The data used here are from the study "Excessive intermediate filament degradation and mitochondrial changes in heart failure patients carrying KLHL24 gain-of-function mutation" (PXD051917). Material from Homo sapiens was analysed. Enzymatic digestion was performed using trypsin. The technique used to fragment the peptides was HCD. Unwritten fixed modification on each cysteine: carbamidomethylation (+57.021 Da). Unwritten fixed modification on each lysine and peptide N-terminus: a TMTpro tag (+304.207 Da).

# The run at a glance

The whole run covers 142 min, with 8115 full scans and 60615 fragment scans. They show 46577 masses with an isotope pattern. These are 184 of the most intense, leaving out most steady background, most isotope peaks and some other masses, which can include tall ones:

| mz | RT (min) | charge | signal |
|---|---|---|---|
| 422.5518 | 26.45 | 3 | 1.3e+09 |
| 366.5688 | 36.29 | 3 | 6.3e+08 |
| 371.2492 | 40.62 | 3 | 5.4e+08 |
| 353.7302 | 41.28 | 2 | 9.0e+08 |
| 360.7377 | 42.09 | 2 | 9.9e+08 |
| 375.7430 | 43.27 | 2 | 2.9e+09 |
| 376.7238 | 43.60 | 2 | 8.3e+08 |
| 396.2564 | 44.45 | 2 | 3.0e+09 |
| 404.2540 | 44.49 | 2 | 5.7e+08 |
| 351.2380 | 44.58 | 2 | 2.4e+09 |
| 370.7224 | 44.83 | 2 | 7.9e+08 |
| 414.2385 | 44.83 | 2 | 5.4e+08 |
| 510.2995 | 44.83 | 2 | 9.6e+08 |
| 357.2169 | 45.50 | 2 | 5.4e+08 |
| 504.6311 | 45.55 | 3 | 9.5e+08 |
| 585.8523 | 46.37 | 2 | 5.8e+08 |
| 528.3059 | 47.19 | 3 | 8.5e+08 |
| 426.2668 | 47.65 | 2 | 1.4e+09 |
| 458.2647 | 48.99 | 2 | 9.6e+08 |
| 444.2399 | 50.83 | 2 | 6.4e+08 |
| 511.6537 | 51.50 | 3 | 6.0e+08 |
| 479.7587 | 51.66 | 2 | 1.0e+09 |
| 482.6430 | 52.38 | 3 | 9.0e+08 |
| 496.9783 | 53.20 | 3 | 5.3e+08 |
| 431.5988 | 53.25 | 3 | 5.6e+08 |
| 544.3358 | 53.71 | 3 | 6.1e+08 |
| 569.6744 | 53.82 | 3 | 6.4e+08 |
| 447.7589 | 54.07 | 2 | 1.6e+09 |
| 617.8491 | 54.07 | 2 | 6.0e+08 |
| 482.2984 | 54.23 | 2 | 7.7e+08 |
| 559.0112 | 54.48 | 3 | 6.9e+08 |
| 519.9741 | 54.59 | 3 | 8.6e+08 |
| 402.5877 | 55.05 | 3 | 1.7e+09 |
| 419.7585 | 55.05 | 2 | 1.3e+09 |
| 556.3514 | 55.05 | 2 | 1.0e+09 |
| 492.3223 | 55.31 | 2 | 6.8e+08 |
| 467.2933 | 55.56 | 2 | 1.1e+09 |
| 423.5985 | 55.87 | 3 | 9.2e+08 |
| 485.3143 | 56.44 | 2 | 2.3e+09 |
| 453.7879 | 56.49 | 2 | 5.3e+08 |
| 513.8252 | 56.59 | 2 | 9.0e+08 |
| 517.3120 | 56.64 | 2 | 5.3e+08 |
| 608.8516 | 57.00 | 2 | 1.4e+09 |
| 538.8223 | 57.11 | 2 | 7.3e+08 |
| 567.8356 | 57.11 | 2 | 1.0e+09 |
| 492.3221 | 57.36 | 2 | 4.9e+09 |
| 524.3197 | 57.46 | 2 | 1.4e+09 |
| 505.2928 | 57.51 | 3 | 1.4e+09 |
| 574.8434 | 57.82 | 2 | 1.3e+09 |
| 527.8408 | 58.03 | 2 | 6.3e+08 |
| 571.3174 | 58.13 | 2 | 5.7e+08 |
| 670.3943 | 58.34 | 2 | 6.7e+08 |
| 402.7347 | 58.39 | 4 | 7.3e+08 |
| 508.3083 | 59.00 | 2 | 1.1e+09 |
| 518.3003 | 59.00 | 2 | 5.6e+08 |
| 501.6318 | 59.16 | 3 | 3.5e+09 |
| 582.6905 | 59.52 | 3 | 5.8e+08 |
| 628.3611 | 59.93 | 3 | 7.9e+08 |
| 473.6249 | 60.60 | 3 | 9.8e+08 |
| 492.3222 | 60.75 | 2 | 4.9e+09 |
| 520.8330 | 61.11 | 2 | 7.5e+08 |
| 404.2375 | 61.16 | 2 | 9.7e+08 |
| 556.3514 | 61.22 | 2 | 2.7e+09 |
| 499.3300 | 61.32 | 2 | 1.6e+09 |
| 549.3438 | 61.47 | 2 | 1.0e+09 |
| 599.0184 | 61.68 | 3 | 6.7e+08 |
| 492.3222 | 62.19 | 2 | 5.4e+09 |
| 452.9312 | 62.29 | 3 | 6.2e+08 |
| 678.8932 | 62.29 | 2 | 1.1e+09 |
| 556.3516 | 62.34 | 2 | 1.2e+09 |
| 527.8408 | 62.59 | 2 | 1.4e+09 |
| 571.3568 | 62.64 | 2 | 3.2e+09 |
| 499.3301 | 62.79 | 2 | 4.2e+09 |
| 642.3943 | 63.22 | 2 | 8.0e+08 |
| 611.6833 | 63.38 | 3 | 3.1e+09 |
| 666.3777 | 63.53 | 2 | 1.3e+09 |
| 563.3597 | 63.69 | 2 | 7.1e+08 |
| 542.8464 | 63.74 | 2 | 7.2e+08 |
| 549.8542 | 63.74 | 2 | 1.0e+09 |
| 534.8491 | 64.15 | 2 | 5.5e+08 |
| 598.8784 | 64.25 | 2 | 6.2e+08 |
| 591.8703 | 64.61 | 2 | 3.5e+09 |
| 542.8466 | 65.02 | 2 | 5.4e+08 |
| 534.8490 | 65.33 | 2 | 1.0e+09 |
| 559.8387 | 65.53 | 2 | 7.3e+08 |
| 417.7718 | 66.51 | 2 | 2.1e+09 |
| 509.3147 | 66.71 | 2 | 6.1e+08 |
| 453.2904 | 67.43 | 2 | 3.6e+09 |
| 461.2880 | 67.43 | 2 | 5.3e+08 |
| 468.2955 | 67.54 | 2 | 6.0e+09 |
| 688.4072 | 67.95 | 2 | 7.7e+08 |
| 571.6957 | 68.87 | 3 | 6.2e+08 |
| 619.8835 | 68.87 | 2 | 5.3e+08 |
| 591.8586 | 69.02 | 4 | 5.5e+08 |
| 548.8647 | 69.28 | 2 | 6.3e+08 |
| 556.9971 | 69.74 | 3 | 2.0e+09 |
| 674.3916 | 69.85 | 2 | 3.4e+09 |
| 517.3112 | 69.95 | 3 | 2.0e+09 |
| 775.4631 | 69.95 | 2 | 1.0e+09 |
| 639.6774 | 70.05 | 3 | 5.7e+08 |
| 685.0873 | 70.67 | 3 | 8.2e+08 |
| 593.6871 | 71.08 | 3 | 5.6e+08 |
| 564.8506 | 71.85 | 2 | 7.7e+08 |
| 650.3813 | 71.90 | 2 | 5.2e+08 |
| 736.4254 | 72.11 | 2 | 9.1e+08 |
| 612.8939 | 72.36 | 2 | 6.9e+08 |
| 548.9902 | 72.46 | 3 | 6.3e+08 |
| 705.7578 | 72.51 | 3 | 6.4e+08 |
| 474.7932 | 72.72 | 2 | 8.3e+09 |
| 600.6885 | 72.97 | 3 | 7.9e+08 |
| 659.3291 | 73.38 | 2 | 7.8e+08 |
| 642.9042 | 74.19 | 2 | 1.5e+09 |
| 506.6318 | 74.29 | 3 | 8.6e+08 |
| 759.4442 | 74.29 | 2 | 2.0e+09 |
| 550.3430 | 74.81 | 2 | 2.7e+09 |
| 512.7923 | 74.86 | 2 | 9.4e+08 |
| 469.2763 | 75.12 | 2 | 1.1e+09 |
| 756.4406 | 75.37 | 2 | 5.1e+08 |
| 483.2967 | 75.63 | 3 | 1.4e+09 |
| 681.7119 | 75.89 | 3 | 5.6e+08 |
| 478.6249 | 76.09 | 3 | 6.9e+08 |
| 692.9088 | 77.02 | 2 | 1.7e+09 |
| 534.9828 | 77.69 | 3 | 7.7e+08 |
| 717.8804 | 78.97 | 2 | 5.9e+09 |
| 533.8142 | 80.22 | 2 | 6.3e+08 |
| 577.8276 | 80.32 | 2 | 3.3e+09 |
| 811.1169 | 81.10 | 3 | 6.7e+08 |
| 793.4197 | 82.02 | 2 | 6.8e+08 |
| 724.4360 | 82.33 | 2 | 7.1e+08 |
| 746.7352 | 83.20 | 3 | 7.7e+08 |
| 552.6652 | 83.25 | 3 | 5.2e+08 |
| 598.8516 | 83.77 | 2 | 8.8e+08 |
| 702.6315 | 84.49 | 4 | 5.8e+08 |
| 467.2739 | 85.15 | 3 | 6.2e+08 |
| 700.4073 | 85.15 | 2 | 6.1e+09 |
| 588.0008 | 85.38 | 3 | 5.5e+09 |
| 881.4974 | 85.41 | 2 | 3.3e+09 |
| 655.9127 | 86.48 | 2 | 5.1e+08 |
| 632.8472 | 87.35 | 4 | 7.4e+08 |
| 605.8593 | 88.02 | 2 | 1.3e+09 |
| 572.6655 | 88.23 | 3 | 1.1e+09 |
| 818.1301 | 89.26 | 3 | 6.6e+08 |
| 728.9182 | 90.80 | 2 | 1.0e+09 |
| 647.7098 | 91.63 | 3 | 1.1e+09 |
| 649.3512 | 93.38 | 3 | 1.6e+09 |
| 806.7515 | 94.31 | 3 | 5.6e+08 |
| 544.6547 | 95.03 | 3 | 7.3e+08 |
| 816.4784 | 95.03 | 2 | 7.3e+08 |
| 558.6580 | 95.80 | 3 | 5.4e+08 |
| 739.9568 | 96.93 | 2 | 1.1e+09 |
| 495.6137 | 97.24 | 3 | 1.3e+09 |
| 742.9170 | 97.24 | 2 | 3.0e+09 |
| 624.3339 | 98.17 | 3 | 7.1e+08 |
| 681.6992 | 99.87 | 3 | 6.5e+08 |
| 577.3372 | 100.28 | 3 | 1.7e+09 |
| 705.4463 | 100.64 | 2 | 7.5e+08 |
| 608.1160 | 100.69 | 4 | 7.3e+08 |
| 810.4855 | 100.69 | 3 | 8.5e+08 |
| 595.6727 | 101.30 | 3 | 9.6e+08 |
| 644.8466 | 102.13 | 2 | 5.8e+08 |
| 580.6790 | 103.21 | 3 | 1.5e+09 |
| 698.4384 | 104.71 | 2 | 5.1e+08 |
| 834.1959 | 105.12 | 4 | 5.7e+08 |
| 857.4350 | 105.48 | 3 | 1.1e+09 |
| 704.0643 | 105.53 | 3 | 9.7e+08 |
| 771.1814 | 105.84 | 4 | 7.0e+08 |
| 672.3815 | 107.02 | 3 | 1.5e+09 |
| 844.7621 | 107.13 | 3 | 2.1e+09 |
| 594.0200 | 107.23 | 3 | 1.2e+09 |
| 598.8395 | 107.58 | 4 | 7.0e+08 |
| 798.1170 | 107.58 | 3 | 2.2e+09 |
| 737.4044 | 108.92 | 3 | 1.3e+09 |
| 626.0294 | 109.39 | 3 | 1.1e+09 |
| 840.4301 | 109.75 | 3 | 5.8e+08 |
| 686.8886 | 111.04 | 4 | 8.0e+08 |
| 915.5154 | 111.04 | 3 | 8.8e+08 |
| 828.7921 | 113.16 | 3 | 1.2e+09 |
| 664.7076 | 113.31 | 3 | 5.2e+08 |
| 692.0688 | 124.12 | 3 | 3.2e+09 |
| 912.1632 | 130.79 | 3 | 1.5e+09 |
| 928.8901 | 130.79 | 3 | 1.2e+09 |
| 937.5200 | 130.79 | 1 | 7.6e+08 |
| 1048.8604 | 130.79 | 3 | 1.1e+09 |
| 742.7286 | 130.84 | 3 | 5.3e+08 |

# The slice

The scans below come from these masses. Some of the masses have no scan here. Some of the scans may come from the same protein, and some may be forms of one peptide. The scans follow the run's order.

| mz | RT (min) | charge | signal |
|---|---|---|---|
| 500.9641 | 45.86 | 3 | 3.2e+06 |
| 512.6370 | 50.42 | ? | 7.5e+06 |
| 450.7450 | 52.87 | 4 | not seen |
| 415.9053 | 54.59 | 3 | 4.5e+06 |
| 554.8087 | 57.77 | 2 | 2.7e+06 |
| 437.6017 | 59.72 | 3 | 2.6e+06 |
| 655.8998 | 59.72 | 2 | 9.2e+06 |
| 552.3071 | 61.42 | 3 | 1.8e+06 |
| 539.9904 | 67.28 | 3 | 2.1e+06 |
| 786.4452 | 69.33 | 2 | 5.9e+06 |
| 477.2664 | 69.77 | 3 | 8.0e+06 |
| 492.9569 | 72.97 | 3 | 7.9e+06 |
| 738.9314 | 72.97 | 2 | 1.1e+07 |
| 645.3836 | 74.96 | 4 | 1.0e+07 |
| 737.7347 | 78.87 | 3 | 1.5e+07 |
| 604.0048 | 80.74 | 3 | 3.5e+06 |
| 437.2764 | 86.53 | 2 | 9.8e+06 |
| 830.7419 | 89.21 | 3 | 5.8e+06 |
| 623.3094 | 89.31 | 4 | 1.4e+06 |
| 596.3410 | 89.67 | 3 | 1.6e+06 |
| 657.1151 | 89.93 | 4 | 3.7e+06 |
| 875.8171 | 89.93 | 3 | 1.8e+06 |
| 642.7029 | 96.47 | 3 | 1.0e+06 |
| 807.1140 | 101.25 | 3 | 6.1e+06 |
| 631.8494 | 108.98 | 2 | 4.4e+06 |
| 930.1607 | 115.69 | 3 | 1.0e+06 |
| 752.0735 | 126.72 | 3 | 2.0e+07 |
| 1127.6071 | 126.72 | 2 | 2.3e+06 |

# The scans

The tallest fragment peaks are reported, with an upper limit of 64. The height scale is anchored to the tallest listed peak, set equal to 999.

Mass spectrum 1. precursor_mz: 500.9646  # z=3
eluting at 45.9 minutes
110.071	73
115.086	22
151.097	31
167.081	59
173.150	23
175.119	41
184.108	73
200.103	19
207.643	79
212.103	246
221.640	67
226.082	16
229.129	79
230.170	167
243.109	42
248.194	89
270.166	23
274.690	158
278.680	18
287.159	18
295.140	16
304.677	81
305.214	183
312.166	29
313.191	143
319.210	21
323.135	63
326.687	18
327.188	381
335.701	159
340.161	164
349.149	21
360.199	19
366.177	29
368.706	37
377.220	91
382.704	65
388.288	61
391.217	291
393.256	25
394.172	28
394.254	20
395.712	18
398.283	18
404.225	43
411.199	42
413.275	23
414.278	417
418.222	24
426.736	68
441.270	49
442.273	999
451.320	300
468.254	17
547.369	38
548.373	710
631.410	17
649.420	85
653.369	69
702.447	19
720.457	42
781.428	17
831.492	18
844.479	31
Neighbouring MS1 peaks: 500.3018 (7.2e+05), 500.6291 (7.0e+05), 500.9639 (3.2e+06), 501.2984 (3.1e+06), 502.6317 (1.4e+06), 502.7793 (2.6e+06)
Peaks accounted for: {"110.07": "H immonium", "184.11": "int. PN-28", "200.10": "int. QA", "212.10": "int. PN", "221.64": "b1^2", "243.11": "int. NQ", "270.17": "b2^2", "274.69": "y2^2", "305.21": "whole tag", "327.19": "b3^2", "340.16": "int. PNQ", "382.70": "b4-17^2", "391.22": "b4^2", "411.20": "int. PNQA", "414.28": "a1", "418.22": "b5-17^2", "426.74": "b5^2", "442.27": "b1", "451.32": "y1", "468.25": "b6-18^2", "548.37": "y2", "631.41": "y3-18", "649.42": "y3", "653.37": "b3", "702.45": "y4-18", "720.46": "y4", "781.43": "b4", "831.49": "y5-17"}
Interpretation: HPNQATPK [99%]
Source protein: Enhancer of mRNA-decapping protein 3 (EDC3, Q96F86)

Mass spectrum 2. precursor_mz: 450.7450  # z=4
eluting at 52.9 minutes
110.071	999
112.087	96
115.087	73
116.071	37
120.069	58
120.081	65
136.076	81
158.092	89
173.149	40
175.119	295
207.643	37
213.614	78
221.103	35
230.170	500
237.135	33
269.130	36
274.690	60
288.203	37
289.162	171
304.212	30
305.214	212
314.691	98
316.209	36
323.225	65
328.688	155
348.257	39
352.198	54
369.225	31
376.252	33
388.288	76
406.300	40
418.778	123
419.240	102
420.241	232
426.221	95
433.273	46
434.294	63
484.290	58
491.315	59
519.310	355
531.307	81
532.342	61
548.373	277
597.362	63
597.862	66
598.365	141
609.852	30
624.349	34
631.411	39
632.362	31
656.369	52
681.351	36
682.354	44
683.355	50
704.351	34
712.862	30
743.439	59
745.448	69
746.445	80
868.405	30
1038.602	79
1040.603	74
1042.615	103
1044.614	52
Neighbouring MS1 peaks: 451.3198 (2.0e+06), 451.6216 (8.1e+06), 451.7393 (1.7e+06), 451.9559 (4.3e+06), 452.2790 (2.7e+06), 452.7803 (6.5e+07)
Peaks accounted for: {"110.07": "H immonium", "112.09": "R-17 immonium", "120.08": "F immonium", "158.09": "y1-17", "175.12": "y1", "213.61": "y4^2", "269.13": "y5-17^2", "289.16": "y3", "305.21": "whole tag", "348.26": "a1", "376.25": "b1", "426.22": "y4", "433.27": "b2", "531.31": "b7^2", "704.35": "y14-17^2", "712.86": "y14^2", "868.41": "y9"}
Interpretation: AGFRPVEAGGQHGGR [99%]
Source protein: Protein CASC3 (CASC3, O15234)

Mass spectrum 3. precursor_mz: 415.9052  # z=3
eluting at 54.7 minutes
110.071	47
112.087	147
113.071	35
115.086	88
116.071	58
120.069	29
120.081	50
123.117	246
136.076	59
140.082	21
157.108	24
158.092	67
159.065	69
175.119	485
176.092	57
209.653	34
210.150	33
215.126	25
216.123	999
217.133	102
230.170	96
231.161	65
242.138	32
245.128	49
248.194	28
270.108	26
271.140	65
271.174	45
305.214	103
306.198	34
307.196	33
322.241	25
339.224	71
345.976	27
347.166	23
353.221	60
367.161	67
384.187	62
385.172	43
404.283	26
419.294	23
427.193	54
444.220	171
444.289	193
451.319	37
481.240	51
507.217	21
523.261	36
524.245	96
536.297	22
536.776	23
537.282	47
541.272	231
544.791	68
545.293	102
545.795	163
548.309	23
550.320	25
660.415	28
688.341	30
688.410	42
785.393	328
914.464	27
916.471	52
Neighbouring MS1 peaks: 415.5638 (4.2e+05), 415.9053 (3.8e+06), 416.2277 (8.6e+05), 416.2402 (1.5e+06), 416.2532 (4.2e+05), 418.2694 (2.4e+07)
Peaks accounted for: {"112.09": "R-17 immonium", "120.08": "F immonium", "157.11": "y1-18", "158.09": "y1-17", "175.12": "y1", "231.16": "b1^2", "270.11": "int. PGD", "271.14": "y5^2", "271.17": "b2-17^2", "305.21": "whole tag", "347.17": "y3", "353.22": "b3^2", "367.16": "int. PPGD", "427.19": "y4-17", "444.22": "y4", "523.26": "y5-18", "524.25": "y5-17", "536.30": "b7^2", "541.27": "y5", "688.34": "y6", "688.41": "b3-17", "785.39": "y7"}
Interpretation: RPFPPGDR [99%]
Source protein: Actin-binding LIM protein 1 (ABLIM1, O14639)

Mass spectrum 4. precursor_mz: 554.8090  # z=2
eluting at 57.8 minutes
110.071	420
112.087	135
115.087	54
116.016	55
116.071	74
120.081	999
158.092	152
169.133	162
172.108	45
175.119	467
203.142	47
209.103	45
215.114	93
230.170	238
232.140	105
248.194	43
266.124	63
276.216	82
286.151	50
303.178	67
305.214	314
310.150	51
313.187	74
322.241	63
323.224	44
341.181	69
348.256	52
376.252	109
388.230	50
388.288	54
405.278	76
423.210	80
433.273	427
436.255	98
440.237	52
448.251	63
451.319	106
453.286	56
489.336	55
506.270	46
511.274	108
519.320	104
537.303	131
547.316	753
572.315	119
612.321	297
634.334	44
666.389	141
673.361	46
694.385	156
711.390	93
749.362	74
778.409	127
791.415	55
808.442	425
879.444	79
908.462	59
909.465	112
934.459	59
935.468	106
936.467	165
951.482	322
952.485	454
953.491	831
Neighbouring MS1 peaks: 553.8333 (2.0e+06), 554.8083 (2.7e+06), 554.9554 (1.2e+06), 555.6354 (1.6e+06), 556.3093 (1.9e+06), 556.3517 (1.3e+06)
Peaks accounted for: {"112.09": "R-17 immonium", "158.09": "y1-17", "175.12": "y1", "215.11": "y2-17", "232.14": "y2", "305.21": "whole tag", "388.23": "y4", "436.26": "b1", "537.30": "b2", "572.32": "y6", "673.36": "y7", "778.41": "b5"}
Interpretation: MTPSGVGR [80%]
Source protein: Pyridoxal-dependent decarboxylase domain-containing protein 1 (PDXDC1, Q6P996), if the peptide is right

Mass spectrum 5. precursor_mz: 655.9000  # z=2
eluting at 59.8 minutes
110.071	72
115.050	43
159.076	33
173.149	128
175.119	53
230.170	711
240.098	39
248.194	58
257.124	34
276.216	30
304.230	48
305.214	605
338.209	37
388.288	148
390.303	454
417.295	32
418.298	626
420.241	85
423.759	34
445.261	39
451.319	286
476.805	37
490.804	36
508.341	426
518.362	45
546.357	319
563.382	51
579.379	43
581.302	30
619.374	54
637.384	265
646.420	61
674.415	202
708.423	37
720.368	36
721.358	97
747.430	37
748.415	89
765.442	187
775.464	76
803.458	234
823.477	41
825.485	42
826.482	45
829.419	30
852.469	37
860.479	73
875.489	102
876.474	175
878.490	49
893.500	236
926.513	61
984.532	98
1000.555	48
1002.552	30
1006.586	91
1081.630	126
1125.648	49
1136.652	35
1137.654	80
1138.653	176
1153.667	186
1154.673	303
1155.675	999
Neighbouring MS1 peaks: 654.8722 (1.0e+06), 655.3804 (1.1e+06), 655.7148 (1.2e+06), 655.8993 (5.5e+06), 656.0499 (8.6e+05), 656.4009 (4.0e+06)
Peaks accounted for: {"257.12": "int. QGA", "305.21": "whole tag", "390.30": "a1", "418.30": "b1", "451.32": "y1", "518.36": "a2", "546.36": "b2", "619.37": "y3-18", "637.38": "y3", "646.42": "a4", "674.42": "b4", "708.42": "y4", "747.43": "y5-18", "748.42": "y5-17", "765.44": "y5", "860.48": "b6", "875.49": "y6-18", "876.47": "y6-17", "893.50": "y6"}
Interpretation: LQGADAK [98%]
Source protein: Mitogen-activated protein kinase kinase kinase 15 (MAP3K15, Q6ZN16)

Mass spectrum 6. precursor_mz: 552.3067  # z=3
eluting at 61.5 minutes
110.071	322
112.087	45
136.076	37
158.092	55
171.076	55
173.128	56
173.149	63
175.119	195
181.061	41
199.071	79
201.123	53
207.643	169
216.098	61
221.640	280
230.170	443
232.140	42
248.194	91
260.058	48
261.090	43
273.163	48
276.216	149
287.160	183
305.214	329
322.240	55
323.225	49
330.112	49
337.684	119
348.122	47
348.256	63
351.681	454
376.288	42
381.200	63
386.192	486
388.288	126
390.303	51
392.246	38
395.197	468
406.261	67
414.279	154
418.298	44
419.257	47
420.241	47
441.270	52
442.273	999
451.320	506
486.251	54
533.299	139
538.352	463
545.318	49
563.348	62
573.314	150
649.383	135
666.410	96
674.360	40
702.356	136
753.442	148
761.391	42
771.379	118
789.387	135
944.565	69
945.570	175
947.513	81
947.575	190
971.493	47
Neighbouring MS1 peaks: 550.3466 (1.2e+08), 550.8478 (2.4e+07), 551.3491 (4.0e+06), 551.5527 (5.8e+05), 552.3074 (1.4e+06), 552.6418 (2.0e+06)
Peaks accounted for: {"110.07": "H immonium", "173.13": "int. SL-28", "201.12": "int. SL", "216.10": "int. SQ", "221.64": "b1^2", "261.09": "int. ME", "287.16": "b2^2", "305.21": "whole tag", "330.11": "int. MES-18", "348.12": "int. MES", "351.68": "b3^2", "386.19": "b4-18^2", "395.20": "b4^2", "414.28": "a1", "442.27": "b1", "451.32": "y1", "486.25": "b6-18^2", "538.35": "y2", "545.32": "a2", "573.31": "b2", "649.38": "y3-17", "666.41": "y3", "674.36": "a3", "702.36": "b3", "753.44": "y4", "761.39": "a4", "771.38": "b4-18", "789.39": "b4", "971.49": "b6-18"}
Interpretation: HMESLSQSK [99%]
Source protein: Enhancer of mRNA-decapping protein 3 (EDC3, Q96F86)

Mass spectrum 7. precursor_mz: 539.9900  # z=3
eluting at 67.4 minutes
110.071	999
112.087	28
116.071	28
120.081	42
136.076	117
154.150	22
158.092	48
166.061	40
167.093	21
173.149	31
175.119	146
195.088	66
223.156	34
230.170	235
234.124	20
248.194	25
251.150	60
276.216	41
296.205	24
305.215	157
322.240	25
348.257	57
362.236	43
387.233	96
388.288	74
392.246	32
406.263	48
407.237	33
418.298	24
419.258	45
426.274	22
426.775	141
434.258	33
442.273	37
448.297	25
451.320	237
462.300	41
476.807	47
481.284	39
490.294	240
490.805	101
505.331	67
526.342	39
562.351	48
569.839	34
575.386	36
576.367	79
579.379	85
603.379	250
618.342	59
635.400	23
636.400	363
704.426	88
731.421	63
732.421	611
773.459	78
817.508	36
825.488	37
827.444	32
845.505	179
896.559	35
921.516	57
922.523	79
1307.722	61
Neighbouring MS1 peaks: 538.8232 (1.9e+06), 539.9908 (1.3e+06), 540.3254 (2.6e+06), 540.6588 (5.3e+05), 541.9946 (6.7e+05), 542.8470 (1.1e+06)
Peaks accounted for: {"110.07": "H immonium", "167.09": "int. HG-28", "195.09": "int. HG", "223.16": "int. LH-28", "251.15": "int. LH", "305.22": "whole tag", "362.24": "b1", "387.23": "y4^2", "419.26": "b2", "451.32": "y1", "462.30": "a3", "490.29": "b3", "562.35": "y2-17", "575.39": "a4", "579.38": "y2", "603.38": "b4", "636.40": "y3", "704.43": "a5", "732.42": "b5", "773.46": "y4", "817.51": "a6", "845.51": "b6"}
Interpretation: GGALELHGQK [99%]
Source protein: Cell migration-inducing and hyaluronan-binding protein (CEMIP, Q8WUJ3)

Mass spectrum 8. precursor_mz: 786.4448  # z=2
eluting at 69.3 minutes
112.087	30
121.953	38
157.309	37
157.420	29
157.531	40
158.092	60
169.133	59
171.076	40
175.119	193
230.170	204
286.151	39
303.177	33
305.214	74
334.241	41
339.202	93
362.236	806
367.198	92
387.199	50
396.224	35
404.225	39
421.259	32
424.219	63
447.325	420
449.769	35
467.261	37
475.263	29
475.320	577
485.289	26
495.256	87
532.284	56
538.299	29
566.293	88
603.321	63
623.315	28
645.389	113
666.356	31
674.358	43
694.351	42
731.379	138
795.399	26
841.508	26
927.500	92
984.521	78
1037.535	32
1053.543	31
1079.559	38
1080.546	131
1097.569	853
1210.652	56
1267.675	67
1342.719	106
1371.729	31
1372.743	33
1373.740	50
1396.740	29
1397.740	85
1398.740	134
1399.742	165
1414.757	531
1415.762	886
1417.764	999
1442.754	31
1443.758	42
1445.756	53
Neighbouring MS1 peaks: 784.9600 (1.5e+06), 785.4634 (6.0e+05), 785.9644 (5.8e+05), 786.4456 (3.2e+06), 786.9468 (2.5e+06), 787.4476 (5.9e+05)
Peaks accounted for: {"112.09": "R-17 immonium", "158.09": "y1-17", "171.08": "int. P(+15.99)G", "175.12": "y1", "286.15": "y3-17", "303.18": "y3", "305.21": "whole tag", "334.24": "a1", "362.24": "b1", "367.20": "int. P(+15.99)GPV", "387.20": "y4-17", "396.22": "int. PVGAA", "404.23": "y4", "424.22": "int. P(+15.99)GPVG", "447.33": "a2", "475.26": "y5", "475.32": "b2", "495.26": "int. P(+15.99)GPVGA", "532.28": "y6", "603.32": "y7", "645.39": "b4", "674.36": "y8", "731.38": "y9", "841.51": "b6", "927.50": "y11", "984.52": "y12", "1079.56": "y13-18", "1080.55": "y13-17", "1097.57": "y13", "1210.65": "y14"}
Interpretation: GIP(+15.99)GPVGAAGATGAR [90%]
Source protein: Collagen alpha-2(I) chain (COL1A2, P08123)

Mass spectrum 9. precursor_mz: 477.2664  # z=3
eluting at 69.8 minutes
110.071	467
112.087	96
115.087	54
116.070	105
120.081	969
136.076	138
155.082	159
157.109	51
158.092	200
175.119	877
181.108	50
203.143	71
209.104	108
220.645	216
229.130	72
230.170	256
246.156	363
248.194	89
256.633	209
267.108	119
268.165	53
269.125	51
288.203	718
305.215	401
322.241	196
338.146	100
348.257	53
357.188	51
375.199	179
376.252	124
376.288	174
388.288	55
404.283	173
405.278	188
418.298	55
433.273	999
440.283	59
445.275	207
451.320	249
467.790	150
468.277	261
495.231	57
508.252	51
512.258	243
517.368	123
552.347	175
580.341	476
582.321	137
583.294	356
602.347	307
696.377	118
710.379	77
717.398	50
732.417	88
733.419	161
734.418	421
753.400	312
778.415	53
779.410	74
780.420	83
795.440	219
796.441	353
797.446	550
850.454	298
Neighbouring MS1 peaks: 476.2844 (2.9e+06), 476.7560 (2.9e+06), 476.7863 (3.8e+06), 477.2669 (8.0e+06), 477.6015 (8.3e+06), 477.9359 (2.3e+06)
Peaks accounted for: {"110.07": "H immonium", "112.09": "R-17 immonium", "120.08": "F immonium", "155.08": "int. PG", "157.11": "y1-18", "158.09": "y1-17", "175.12": "y1", "181.11": "int. AH-28", "209.10": "int. AH", "229.13": "y2-17", "246.16": "y2", "256.63": "y4^2", "267.11": "int. HE", "268.17": "int. PGL", "305.22": "whole tag", "338.15": "int. AHE", "357.19": "y3-18", "375.20": "y3", "405.28": "a1", "433.27": "b1", "495.23": "y4-17", "512.26": "y4", "552.35": "a2", "580.34": "b2", "583.29": "y5", "696.38": "y6", "734.42": "b4", "753.40": "y7", "850.45": "y8"}
Interpretation: QFPGLAHEAR [99%]
Source protein: Protein O-linked-mannose beta-1,4-N-acetylglucosaminyltransferase 2 (POMGNT2, Q8NAT1)

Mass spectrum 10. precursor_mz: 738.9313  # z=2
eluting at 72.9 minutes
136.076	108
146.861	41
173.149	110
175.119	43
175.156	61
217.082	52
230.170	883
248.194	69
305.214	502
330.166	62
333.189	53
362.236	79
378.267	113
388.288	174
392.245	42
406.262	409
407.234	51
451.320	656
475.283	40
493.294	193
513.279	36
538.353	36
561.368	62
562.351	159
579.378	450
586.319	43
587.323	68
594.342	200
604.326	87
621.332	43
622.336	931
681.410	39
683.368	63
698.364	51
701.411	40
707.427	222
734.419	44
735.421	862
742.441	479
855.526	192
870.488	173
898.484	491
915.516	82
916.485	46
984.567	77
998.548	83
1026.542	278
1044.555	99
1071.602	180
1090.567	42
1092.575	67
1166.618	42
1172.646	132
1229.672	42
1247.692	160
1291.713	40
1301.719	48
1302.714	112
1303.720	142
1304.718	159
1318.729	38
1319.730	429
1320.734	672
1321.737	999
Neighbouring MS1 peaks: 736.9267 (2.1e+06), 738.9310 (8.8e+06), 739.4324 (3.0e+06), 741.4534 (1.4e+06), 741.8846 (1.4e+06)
Peaks accounted for: {"136.08": "Y immonium", "217.08": "int. SE", "305.21": "whole tag", "330.17": "int. SEL", "378.27": "a1", "406.26": "b1", "451.32": "y1", "475.28": "b2-18", "493.29": "b2", "561.37": "y2-18", "562.35": "y2-17", "579.38": "y2", "594.34": "a3", "604.33": "b3-18", "622.34": "b3", "707.43": "a4", "735.42": "b4", "742.44": "y3", "855.53": "y4", "870.49": "a5", "898.48": "b5", "984.57": "y5", "998.55": "a6", "1026.54": "b6", "1071.60": "y6"}
Interpretation: TSELYQK [99%]
Source protein: Putative phospholipase B-like 2 (PLBD2, Q8NHP8)

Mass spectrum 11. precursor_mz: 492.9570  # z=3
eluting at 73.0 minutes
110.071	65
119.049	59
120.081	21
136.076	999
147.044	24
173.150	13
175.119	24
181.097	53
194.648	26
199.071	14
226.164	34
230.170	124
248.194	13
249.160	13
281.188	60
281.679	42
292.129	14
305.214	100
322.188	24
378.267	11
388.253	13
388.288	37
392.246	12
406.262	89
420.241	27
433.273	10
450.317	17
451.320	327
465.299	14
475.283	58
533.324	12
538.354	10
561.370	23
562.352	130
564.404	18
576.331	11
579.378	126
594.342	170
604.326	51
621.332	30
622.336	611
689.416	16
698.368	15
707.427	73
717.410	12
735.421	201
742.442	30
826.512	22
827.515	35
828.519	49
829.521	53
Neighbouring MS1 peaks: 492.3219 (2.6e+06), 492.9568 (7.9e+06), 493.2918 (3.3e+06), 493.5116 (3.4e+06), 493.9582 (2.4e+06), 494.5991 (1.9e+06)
The same neutral mass as scan 10, in a different charge state and at about the same time. Recurring here: that scan's b1, b3, b4, y1, y2 and y3.
Peaks accounted for: {"136.08": "Y immonium", "226.16": "y1^2", "281.68": "y2-17^2", "292.13": "int. YQ", "305.21": "whole tag", "378.27": "a1", "406.26": "b1", "451.32": "y1", "465.30": "a2", "475.28": "b2-18", "561.37": "y2-18", "562.35": "y2-17", "579.38": "y2", "594.34": "a3", "604.33": "b3-18", "622.34": "b3", "707.43": "a4", "717.41": "b4-18", "735.42": "b4", "742.44": "y3"}
Interpretation: TSELYQK [98%]
Source protein: Putative phospholipase B-like 2 (PLBD2, Q8NHP8)

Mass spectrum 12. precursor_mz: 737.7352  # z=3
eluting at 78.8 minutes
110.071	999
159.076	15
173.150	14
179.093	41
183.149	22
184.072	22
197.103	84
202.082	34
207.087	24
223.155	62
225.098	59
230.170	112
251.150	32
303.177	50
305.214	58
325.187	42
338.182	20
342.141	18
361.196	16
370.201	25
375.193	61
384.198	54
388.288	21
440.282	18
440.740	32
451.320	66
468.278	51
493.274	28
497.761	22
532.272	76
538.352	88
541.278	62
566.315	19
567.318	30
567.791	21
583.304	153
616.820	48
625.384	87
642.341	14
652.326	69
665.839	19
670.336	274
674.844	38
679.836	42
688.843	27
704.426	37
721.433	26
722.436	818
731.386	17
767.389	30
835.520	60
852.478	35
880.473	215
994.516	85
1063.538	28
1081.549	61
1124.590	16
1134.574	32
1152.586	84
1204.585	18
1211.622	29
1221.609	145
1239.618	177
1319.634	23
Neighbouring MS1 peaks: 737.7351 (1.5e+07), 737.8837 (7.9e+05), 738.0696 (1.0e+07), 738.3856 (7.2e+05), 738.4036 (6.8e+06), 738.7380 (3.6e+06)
Peaks accounted for: {"110.07": "H immonium", "159.08": "int. SA", "184.07": "int. NS-18", "197.10": "int. SH-28", "202.08": "int. NS", "207.09": "int. SH-18", "223.16": "int. HI-28", "225.10": "int. SH", "251.15": "int. HI", "305.21": "whole tag", "325.19": "int. PIN", "338.18": "int. SHI", "440.28": "a1", "451.32": "y1", "468.28": "b1", "538.35": "y2", "583.30": "b2", "625.38": "y3", "642.34": "a3", "652.33": "b3-18", "670.34": "b3", "679.84": "b10-18^2", "688.84": "b10^2", "704.43": "y4-18", "722.44": "y4", "767.39": "b4", "835.52": "y5", "852.48": "a5", "880.47": "b5", "994.52": "b6", "1063.54": "b7-18", "1081.55": "b7", "1124.59": "a8", "1134.57": "b8-18", "1152.59": "b8", "1211.62": "a9", "1221.61": "b9-18", "1239.62": "b9"}
Interpretation: YDSPINSASHIPSSK [99%]
Source protein: Actin-binding LIM protein 1 (ABLIM1, O14639)

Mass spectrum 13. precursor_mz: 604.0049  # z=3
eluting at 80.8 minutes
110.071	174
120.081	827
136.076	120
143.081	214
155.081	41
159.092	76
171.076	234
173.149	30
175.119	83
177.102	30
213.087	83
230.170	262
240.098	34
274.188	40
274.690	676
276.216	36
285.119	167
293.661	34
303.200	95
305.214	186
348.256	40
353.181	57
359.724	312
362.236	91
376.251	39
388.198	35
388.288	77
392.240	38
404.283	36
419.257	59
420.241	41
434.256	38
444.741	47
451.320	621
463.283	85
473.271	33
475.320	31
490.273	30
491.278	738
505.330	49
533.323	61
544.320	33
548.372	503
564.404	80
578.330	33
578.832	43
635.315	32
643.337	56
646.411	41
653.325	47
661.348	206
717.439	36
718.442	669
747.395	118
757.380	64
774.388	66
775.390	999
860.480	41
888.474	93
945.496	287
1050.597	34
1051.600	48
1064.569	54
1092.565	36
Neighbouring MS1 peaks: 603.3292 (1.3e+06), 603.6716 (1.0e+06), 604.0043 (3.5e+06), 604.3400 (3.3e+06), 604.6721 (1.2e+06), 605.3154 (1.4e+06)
Peaks accounted for: {"120.08": "F immonium", "143.08": "int. P(+15.99)G-28", "155.08": "int. GP", "171.08": "int. P(+15.99)G", "274.69": "y2^2", "285.12": "int. P(+15.99)GN", "303.20": "y3^2", "305.21": "whole tag", "359.72": "y4^2", "362.24": "b1", "451.32": "y1", "463.28": "a2", "473.27": "b2-18", "491.28": "b2", "548.37": "y2", "643.34": "b4-18", "661.35": "b4", "718.44": "y4", "747.40": "a5", "757.38": "b5-18", "775.39": "b5", "860.48": "a6", "888.47": "b6", "945.50": "b7", "1064.57": "a8", "1092.57": "b8"}
Interpretation: GEP(+15.99)GNIGFP(+15.99)GPK [75%]
Source protein: Collagen alpha-2(I) chain (COL1A2, P08123), if the peptide is right

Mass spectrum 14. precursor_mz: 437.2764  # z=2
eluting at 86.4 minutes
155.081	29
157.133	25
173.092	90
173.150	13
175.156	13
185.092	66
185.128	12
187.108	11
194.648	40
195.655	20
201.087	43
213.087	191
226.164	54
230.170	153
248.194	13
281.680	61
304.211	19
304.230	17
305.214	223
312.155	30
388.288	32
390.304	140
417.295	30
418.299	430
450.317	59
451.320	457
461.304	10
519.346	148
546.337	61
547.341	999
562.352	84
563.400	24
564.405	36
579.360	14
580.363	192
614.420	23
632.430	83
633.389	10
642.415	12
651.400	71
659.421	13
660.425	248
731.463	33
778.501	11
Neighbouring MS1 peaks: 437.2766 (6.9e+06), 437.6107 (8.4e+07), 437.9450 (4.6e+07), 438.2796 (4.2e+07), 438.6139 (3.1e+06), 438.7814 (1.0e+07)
Peaks accounted for: nothing assigned
Interpretation: no confident match

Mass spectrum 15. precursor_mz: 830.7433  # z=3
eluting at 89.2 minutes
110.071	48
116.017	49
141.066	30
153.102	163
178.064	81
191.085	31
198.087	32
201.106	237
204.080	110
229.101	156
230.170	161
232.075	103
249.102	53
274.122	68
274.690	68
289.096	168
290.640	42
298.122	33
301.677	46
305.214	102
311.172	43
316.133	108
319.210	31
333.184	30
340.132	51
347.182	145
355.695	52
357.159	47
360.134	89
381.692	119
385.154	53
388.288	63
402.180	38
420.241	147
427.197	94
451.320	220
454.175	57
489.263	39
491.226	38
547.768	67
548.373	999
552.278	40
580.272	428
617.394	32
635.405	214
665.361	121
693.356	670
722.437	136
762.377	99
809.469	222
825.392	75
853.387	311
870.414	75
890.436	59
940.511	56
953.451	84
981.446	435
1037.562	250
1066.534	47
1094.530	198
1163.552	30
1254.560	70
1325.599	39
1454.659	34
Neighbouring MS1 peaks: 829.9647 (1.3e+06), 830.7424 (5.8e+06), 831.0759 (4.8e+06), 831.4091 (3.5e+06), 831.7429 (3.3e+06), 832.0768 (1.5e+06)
Peaks accounted for: {"201.11": "int. PM-28", "204.08": "int. CA-28", "229.10": "int. PM", "232.08": "int. CA", "274.12": "int. CL", "274.69": "y2^2", "289.10": "int. CQ", "298.12": "int. PMS-18", "305.21": "whole tag", "316.13": "int. PMS", "357.16": "int. QPM", "360.13": "int. CAQ", "402.18": "int. LCQ", "420.24": "b1", "451.32": "y1", "548.37": "y2", "552.28": "a2", "580.27": "b2", "617.39": "y3-18", "635.41": "y3", "665.36": "a3", "693.36": "b3", "722.44": "y4", "809.47": "y5", "825.39": "a4", "853.39": "b4", "890.44": "y13-18^2", "940.51": "y6", "953.45": "a5", "981.45": "b5", "1037.56": "y7", "1066.53": "a6", "1094.53": "b6", "1254.56": "b7", "1325.60": "b8"}
Interpretation: DCLCQLCAQPMSSSPK [99%]
Source protein: Actin-binding LIM protein 1 (ABLIM1, O14639)

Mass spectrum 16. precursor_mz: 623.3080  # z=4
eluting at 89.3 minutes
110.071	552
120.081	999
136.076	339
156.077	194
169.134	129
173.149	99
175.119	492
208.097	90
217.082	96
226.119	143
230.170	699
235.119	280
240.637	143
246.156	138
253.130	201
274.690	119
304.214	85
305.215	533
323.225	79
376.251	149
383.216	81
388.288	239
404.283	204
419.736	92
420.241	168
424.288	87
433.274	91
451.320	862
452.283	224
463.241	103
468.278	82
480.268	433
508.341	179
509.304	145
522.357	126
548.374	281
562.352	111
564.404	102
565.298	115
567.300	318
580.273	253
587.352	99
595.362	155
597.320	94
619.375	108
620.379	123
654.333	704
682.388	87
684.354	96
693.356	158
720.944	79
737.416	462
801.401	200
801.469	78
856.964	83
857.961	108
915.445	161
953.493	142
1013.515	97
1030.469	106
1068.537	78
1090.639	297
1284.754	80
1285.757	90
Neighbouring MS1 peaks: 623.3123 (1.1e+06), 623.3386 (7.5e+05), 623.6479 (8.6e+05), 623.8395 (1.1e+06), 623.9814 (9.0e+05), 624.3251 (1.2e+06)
The same neutral mass as scan 15, in a different charge state and at about the same time. Recurring here: scan 15's b1, b2, b3, y1, y2 and y2^2.
Peaks accounted for: {"274.69": "y2^2", "305.22": "whole tag", "420.24": "b1", "451.32": "y1", "548.37": "y2", "580.27": "b2", "693.36": "b3"}
Interpretation: DCLCQLCAQPMSSSPK [90%]
Source protein: Actin-binding LIM protein 1 (ABLIM1, O14639)

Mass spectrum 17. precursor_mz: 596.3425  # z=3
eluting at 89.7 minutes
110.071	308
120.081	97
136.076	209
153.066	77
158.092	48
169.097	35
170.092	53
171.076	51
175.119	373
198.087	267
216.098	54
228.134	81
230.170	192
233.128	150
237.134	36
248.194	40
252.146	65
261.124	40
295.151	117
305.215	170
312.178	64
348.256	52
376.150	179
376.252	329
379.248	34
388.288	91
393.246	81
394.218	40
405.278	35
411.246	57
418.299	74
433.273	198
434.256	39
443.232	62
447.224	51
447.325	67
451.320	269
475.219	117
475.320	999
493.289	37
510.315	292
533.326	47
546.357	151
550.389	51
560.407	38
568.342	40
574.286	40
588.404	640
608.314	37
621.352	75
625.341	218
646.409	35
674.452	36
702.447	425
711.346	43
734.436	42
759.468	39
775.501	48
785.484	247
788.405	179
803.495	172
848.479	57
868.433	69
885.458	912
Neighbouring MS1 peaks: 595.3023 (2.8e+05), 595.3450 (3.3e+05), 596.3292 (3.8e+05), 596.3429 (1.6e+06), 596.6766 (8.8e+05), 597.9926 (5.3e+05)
Peaks accounted for: {"110.07": "H immonium", "136.08": "Y immonium", "158.09": "y1-17", "175.12": "y1", "198.09": "int. NT-18", "216.10": "int. NT", "228.13": "int. IN", "233.13": "int. PY-28", "237.13": "int. VH", "261.12": "int. PY", "295.15": "y2-17", "305.22": "whole tag", "312.18": "y2", "348.26": "a1", "376.15": "int. PYD", "376.25": "b1", "394.22": "y3-17", "411.25": "y3", "443.23": "y7^2", "447.33": "a2", "475.22": "int. VPYD", "475.32": "b2", "493.29": "y4-17", "510.32": "y4", "560.41": "a3", "574.29": "int. PYDVV", "588.40": "b3", "608.31": "y5-17", "625.34": "y5", "674.45": "a4", "702.45": "b4", "711.35": "int. PYDVVH", "775.50": "a5", "785.48": "b5-18", "788.41": "y6", "803.50": "b5", "868.43": "y7-17", "885.46": "y7"}
Interpretation: AVINTVPYDVVHR [99%]
Source protein: Trimethyllysine dioxygenase, mitochondrial (TMLHE, Q9NVH6)

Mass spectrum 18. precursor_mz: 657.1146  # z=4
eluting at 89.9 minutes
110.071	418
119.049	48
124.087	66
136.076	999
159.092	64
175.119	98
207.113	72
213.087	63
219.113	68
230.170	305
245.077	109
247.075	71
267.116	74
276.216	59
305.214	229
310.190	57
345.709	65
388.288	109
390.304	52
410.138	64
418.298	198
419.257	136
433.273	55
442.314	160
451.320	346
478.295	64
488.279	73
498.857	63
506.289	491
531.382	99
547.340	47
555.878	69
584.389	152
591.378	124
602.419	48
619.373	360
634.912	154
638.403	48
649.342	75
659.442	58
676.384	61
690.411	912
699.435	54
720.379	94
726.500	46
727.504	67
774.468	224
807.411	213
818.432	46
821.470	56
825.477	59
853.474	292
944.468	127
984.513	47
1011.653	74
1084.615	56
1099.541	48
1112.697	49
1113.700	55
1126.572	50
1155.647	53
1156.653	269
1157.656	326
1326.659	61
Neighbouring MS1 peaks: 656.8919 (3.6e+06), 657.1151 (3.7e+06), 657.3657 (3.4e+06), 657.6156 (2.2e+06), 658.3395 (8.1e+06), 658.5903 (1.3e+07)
Peaks accounted for: {"136.08": "Y immonium", "245.08": "int. DE", "247.08": "int. MD", "305.21": "whole tag", "410.14": "int. YMD", "419.26": "b1", "442.31": "y2^2", "451.32": "y1", "478.30": "a2", "488.28": "b2-18", "498.86": "y3^2", "506.29": "b2", "555.88": "y4^2", "584.39": "y5^2", "591.38": "a3", "619.37": "b3", "634.91": "y6^2", "690.41": "b4", "699.44": "y7^2", "821.47": "y9^2", "825.48": "a5", "853.47": "b5", "984.51": "b6", "1099.54": "b7"}
Interpretation: NSIAYMDEETGNLKK [99%]
Source protein: Collagen alpha-2(I) chain (COL1A2, P08123)

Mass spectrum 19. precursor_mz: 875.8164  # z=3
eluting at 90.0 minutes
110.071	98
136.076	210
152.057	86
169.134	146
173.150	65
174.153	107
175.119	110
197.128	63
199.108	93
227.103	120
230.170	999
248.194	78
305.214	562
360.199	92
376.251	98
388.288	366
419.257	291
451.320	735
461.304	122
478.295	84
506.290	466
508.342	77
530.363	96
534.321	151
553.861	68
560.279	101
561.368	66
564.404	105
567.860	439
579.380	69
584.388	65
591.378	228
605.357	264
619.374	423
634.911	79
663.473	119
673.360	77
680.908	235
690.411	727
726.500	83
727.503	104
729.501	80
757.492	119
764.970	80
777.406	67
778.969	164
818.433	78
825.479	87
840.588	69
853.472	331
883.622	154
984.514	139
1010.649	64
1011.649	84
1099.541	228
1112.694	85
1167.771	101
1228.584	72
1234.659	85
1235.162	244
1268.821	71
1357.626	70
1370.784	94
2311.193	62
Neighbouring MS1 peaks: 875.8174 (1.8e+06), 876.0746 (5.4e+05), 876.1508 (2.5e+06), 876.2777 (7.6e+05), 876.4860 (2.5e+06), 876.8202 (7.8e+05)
Same neutral mass as scan 18, in a different charge state and at about the same time. Shared peaks include scan 18's b3, b4, b5, b6, b7, y1, y5^2 and y6^2.
Peaks accounted for: {"136.08": "Y immonium", "305.21": "whole tag", "419.26": "b1", "451.32": "y1", "478.30": "a2", "506.29": "b2", "584.39": "y5^2", "591.38": "a3", "619.37": "b3", "634.91": "y6^2", "690.41": "b4", "825.48": "a5", "853.47": "b5", "883.62": "y2", "984.51": "b6", "1099.54": "b7", "1167.77": "y5", "1228.58": "b8", "1268.82": "y6", "1357.63": "b9"}
Interpretation: NSIAYMDEETGNLKK [99%]
Source protein: Collagen alpha-2(I) chain (COL1A2, P08123)

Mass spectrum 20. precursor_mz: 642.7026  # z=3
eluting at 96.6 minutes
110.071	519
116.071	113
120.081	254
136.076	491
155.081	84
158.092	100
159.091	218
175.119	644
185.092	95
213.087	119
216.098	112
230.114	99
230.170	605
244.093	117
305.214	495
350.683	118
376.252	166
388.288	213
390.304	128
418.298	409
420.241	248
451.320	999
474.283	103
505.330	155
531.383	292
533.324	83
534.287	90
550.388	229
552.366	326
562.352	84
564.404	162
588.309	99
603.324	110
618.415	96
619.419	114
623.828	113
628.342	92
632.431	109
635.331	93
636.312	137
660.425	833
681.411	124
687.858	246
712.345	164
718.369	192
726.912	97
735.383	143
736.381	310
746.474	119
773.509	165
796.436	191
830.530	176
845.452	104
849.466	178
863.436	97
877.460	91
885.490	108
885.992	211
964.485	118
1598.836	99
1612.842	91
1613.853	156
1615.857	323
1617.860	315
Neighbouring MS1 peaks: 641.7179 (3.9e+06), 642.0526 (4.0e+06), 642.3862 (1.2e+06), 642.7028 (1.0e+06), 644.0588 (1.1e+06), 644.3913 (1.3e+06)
Peaks accounted for: {"158.09": "y1-17", "159.09": "W immonium", "175.12": "y1", "305.21": "whole tag", "474.28": "y3", "603.32": "y4", "726.91": "b7^2", "845.45": "y6"}
Interpretation: KNTELEEWLR [90%]
Source protein: Nibrin (NBN, O60934)
Likely also present: DNTTLLTQVQTTMR, charge 3, m/z 642.68; its peaks: b2 534.29, b3 635.33, y5 636.31, y6 735.38, b4 736.38, b5 849.47, y7 863.44, y8 964.49

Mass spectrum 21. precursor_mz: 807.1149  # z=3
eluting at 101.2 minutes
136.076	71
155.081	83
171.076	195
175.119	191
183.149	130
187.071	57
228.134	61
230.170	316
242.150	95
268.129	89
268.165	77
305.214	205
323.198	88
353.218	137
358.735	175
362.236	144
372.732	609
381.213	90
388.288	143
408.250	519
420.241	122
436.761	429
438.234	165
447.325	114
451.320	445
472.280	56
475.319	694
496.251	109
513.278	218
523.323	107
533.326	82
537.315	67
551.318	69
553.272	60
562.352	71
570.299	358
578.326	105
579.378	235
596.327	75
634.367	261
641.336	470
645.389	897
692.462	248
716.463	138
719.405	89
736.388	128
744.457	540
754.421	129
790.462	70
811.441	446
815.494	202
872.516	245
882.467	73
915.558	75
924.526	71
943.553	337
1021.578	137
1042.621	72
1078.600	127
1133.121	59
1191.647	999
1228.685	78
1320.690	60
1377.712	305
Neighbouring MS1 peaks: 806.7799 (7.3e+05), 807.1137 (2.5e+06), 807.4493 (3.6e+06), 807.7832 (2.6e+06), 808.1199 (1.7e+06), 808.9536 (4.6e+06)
Peaks accounted for: {"155.08": "int. GP", "171.08": "int. P(+15.99)G", "175.12": "y1", "187.07": "int. GE", "228.13": "int. GVA", "242.15": "int. GIA", "268.13": "int. P(+15.99)GP", "268.17": "int. GPL", "305.21": "whole tag", "362.24": "b1", "381.21": "int. P(+15.99)GPL", "438.23": "int. P(+15.99)GPLG", "447.33": "a2", "475.32": "b2", "496.25": "y5-17", "513.28": "y5", "551.32": "int. P(+15.99)GPLGI", "553.27": "y6-17", "570.30": "y6", "596.33": "y13^2", "641.34": "y7", "645.39": "b4", "716.46": "a5", "744.46": "b5", "754.42": "y8", "811.44": "y9", "815.49": "b6", "872.52": "b7", "915.56": "a8", "924.53": "y10", "943.55": "b8", "1021.58": "y11", "1042.62": "b9", "1078.60": "y12", "1191.65": "y13", "1228.69": "b11", "1320.69": "y14", "1377.71": "y15"}
Interpretation: GLP(+15.99)GVAGAVGEP(+15.99)GPLGIAGPP(+15.99)GAR [70%]
Source protein: Collagen alpha-2(I) chain (COL1A2, P08123), if the peptide is right

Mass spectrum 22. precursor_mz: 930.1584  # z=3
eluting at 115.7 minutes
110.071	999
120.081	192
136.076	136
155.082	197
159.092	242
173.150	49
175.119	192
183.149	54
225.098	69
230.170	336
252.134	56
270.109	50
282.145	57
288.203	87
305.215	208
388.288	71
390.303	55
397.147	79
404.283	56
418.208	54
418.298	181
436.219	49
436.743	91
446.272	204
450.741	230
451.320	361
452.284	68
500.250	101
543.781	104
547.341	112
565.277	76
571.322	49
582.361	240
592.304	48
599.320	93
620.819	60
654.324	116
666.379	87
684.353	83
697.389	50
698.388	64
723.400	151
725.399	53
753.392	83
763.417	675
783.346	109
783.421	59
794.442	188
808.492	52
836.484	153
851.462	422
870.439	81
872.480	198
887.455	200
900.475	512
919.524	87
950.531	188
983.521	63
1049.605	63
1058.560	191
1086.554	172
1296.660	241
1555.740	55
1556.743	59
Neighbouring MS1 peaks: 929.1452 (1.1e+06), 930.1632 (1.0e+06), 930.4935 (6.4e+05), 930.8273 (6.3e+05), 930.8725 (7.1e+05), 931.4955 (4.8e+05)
Peaks accounted for: {"110.07": "H immonium", "120.08": "F immonium", "155.08": "int. PG", "159.09": "W immonium", "252.13": "int. PGP", "270.11": "int. GPD", "282.15": "int. PPS", "305.22": "whole tag", "390.30": "a1", "418.30": "b1", "436.22": "int. PGPPS", "450.74": "b5^2", "451.32": "y1", "500.25": "int. PPSFA", "543.78": "b6^2", "547.34": "b2", "582.36": "y2", "592.30": "b7^2", "599.32": "int. PPSFAV", "620.82": "b8^2", "697.39": "y3", "763.42": "b4", "794.44": "y4", "851.46": "y5", "870.44": "b13^2", "872.48": "a5", "900.48": "b5", "950.53": "y6", "1049.61": "y7", "1058.56": "a6", "1086.55": "b6"}
Interpretation: IETDHWPGPPSFAVVGPDMK [99%]
Source protein: Actin-binding LIM protein 1 (ABLIM1, O14639)

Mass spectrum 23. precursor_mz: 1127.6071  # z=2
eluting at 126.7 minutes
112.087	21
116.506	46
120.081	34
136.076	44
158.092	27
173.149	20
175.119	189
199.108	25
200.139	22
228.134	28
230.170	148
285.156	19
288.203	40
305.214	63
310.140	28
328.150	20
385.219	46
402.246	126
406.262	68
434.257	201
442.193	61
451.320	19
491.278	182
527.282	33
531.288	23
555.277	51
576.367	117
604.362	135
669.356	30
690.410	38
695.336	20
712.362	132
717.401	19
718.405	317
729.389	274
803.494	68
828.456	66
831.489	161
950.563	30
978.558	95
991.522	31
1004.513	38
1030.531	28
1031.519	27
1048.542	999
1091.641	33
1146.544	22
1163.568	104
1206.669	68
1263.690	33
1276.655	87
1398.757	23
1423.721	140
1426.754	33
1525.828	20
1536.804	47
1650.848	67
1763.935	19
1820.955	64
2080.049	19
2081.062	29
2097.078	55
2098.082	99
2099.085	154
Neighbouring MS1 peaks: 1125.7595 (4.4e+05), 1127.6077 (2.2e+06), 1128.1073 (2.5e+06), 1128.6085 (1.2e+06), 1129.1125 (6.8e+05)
Peaks accounted for: {"112.09": "R-17 immonium", "120.08": "F immonium", "136.08": "Y immonium", "158.09": "y1-17", "175.12": "y1", "199.11": "int. PT", "200.14": "int. IN-28", "228.13": "int. IN", "285.16": "int. GIN", "288.20": "y2", "305.21": "whole tag", "310.14": "int. PTE-18", "328.15": "int. PTE", "385.22": "y3-17", "402.25": "y3", "406.26": "a1", "434.26": "b1", "442.19": "int. PTEN", "491.28": "b2", "531.29": "y4", "555.28": "int. PTENL", "576.37": "a3", "604.36": "b3", "690.41": "a4", "712.36": "y12^2", "718.41": "b4", "729.39": "y6", "803.49": "a5", "828.46": "y7", "831.49": "b5", "950.56": "a6", "978.56": "b6", "991.52": "y8", "1030.53": "y9-18", "1031.52": "y9-17", "1048.54": "y9", "1091.64": "b7", "1146.54": "y10-17", "1163.57": "y10", "1206.67": "b8", "1263.69": "b9", "1276.66": "y11", "1398.76": "a10", "1423.72": "y12", "1426.75": "b10", "1525.83": "b11", "1536.80": "y13", "1650.85": "y14", "1763.94": "y15", "1820.96": "y16"}
Interpretation: EGINIFLDGYVPTENLR [99%]
Source protein: ATP-binding cassette sub-family E member 1 (ABCE1, P61221)

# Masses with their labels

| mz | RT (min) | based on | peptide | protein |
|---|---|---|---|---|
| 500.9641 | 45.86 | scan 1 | HPNQATPK | EDC3 |
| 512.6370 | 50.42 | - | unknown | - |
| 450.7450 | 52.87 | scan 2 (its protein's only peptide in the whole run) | AGFRPVEAGGQHGGR | CASC3 (rests on one peptide) |
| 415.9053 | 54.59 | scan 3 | RPFPPGDR | ABLIM1 |
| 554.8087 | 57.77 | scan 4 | MTPSGVGR (uncertain) | PDXDC1, if the peptide is right |
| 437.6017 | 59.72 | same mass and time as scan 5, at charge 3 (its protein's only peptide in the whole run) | LQGADAK | MAP3K15 (rests on one peptide) |
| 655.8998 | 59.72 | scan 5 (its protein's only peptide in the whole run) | LQGADAK | MAP3K15 (rests on one peptide) |
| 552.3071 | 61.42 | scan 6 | HMESLSQSK | EDC3 |
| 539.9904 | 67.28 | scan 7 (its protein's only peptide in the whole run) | GGALELHGQK | CEMIP (rests on one peptide) |
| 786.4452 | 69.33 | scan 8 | GIP(+15.99)GPVGAAGATGAR | COL1A2 |
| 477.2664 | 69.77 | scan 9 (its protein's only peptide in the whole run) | QFPGLAHEAR | POMGNT2 (rests on one peptide) |
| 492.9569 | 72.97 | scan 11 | TSELYQK | PLBD2 |
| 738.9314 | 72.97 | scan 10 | TSELYQK | PLBD2 |
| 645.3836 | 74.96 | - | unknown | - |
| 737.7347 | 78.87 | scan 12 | YDSPINSASHIPSSK | ABLIM1 |
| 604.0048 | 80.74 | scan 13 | GEP(+15.99)GNIGFP(+15.99)GPK (uncertain) | COL1A2, if the peptide is right |
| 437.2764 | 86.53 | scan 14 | unknown | - |
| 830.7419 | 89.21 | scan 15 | DCLCQLCAQPMSSSPK | ABLIM1 |
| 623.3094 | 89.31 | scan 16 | DCLCQLCAQPMSSSPK | ABLIM1 |
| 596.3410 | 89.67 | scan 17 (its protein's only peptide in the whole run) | AVINTVPYDVVHR | TMLHE (rests on one peptide) |
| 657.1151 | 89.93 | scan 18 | NSIAYMDEETGNLKK | COL1A2 |
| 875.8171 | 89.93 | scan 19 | NSIAYMDEETGNLKK | COL1A2 |
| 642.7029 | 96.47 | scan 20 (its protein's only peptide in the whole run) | KNTELEEWLR | NBN (rests on one peptide) |
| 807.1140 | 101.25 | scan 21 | GLP(+15.99)GVAGAVGEP(+15.99)GPLGIAGPP(+15.99)GAR (uncertain) | COL1A2, if the peptide is right |
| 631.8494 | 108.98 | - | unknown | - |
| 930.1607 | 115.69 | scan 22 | IETDHWPGPPSFAVVGPDMK | ABLIM1 |
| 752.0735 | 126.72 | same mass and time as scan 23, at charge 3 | EGINIFLDGYVPTENLR | ABCE1 |
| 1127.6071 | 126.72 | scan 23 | EGINIFLDGYVPTENLR | ABCE1 |

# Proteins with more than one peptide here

- Scans 1 and 6: 2 peptides of Enhancer of mRNA-decapping protein 3 (EDC3, Q96F86). These scans cover residues 145-153 and 168-175 of its 508 residues.
- Scans 3, 12, 15, 16 and 22: 4 peptides of Actin-binding LIM protein 1 (ABLIM1, O14639). These scans cover residues 189-196, 203-218, 564-583 and 638-652 of its 778 residues.
- Scans 8, 18 and 19: 2 peptides of Collagen alpha-2(I) chain (COL1A2, P08123). These scans cover residues 328-342 and 1274-1288 of its 1366 residues. Scans 13 and 21 may belong here too.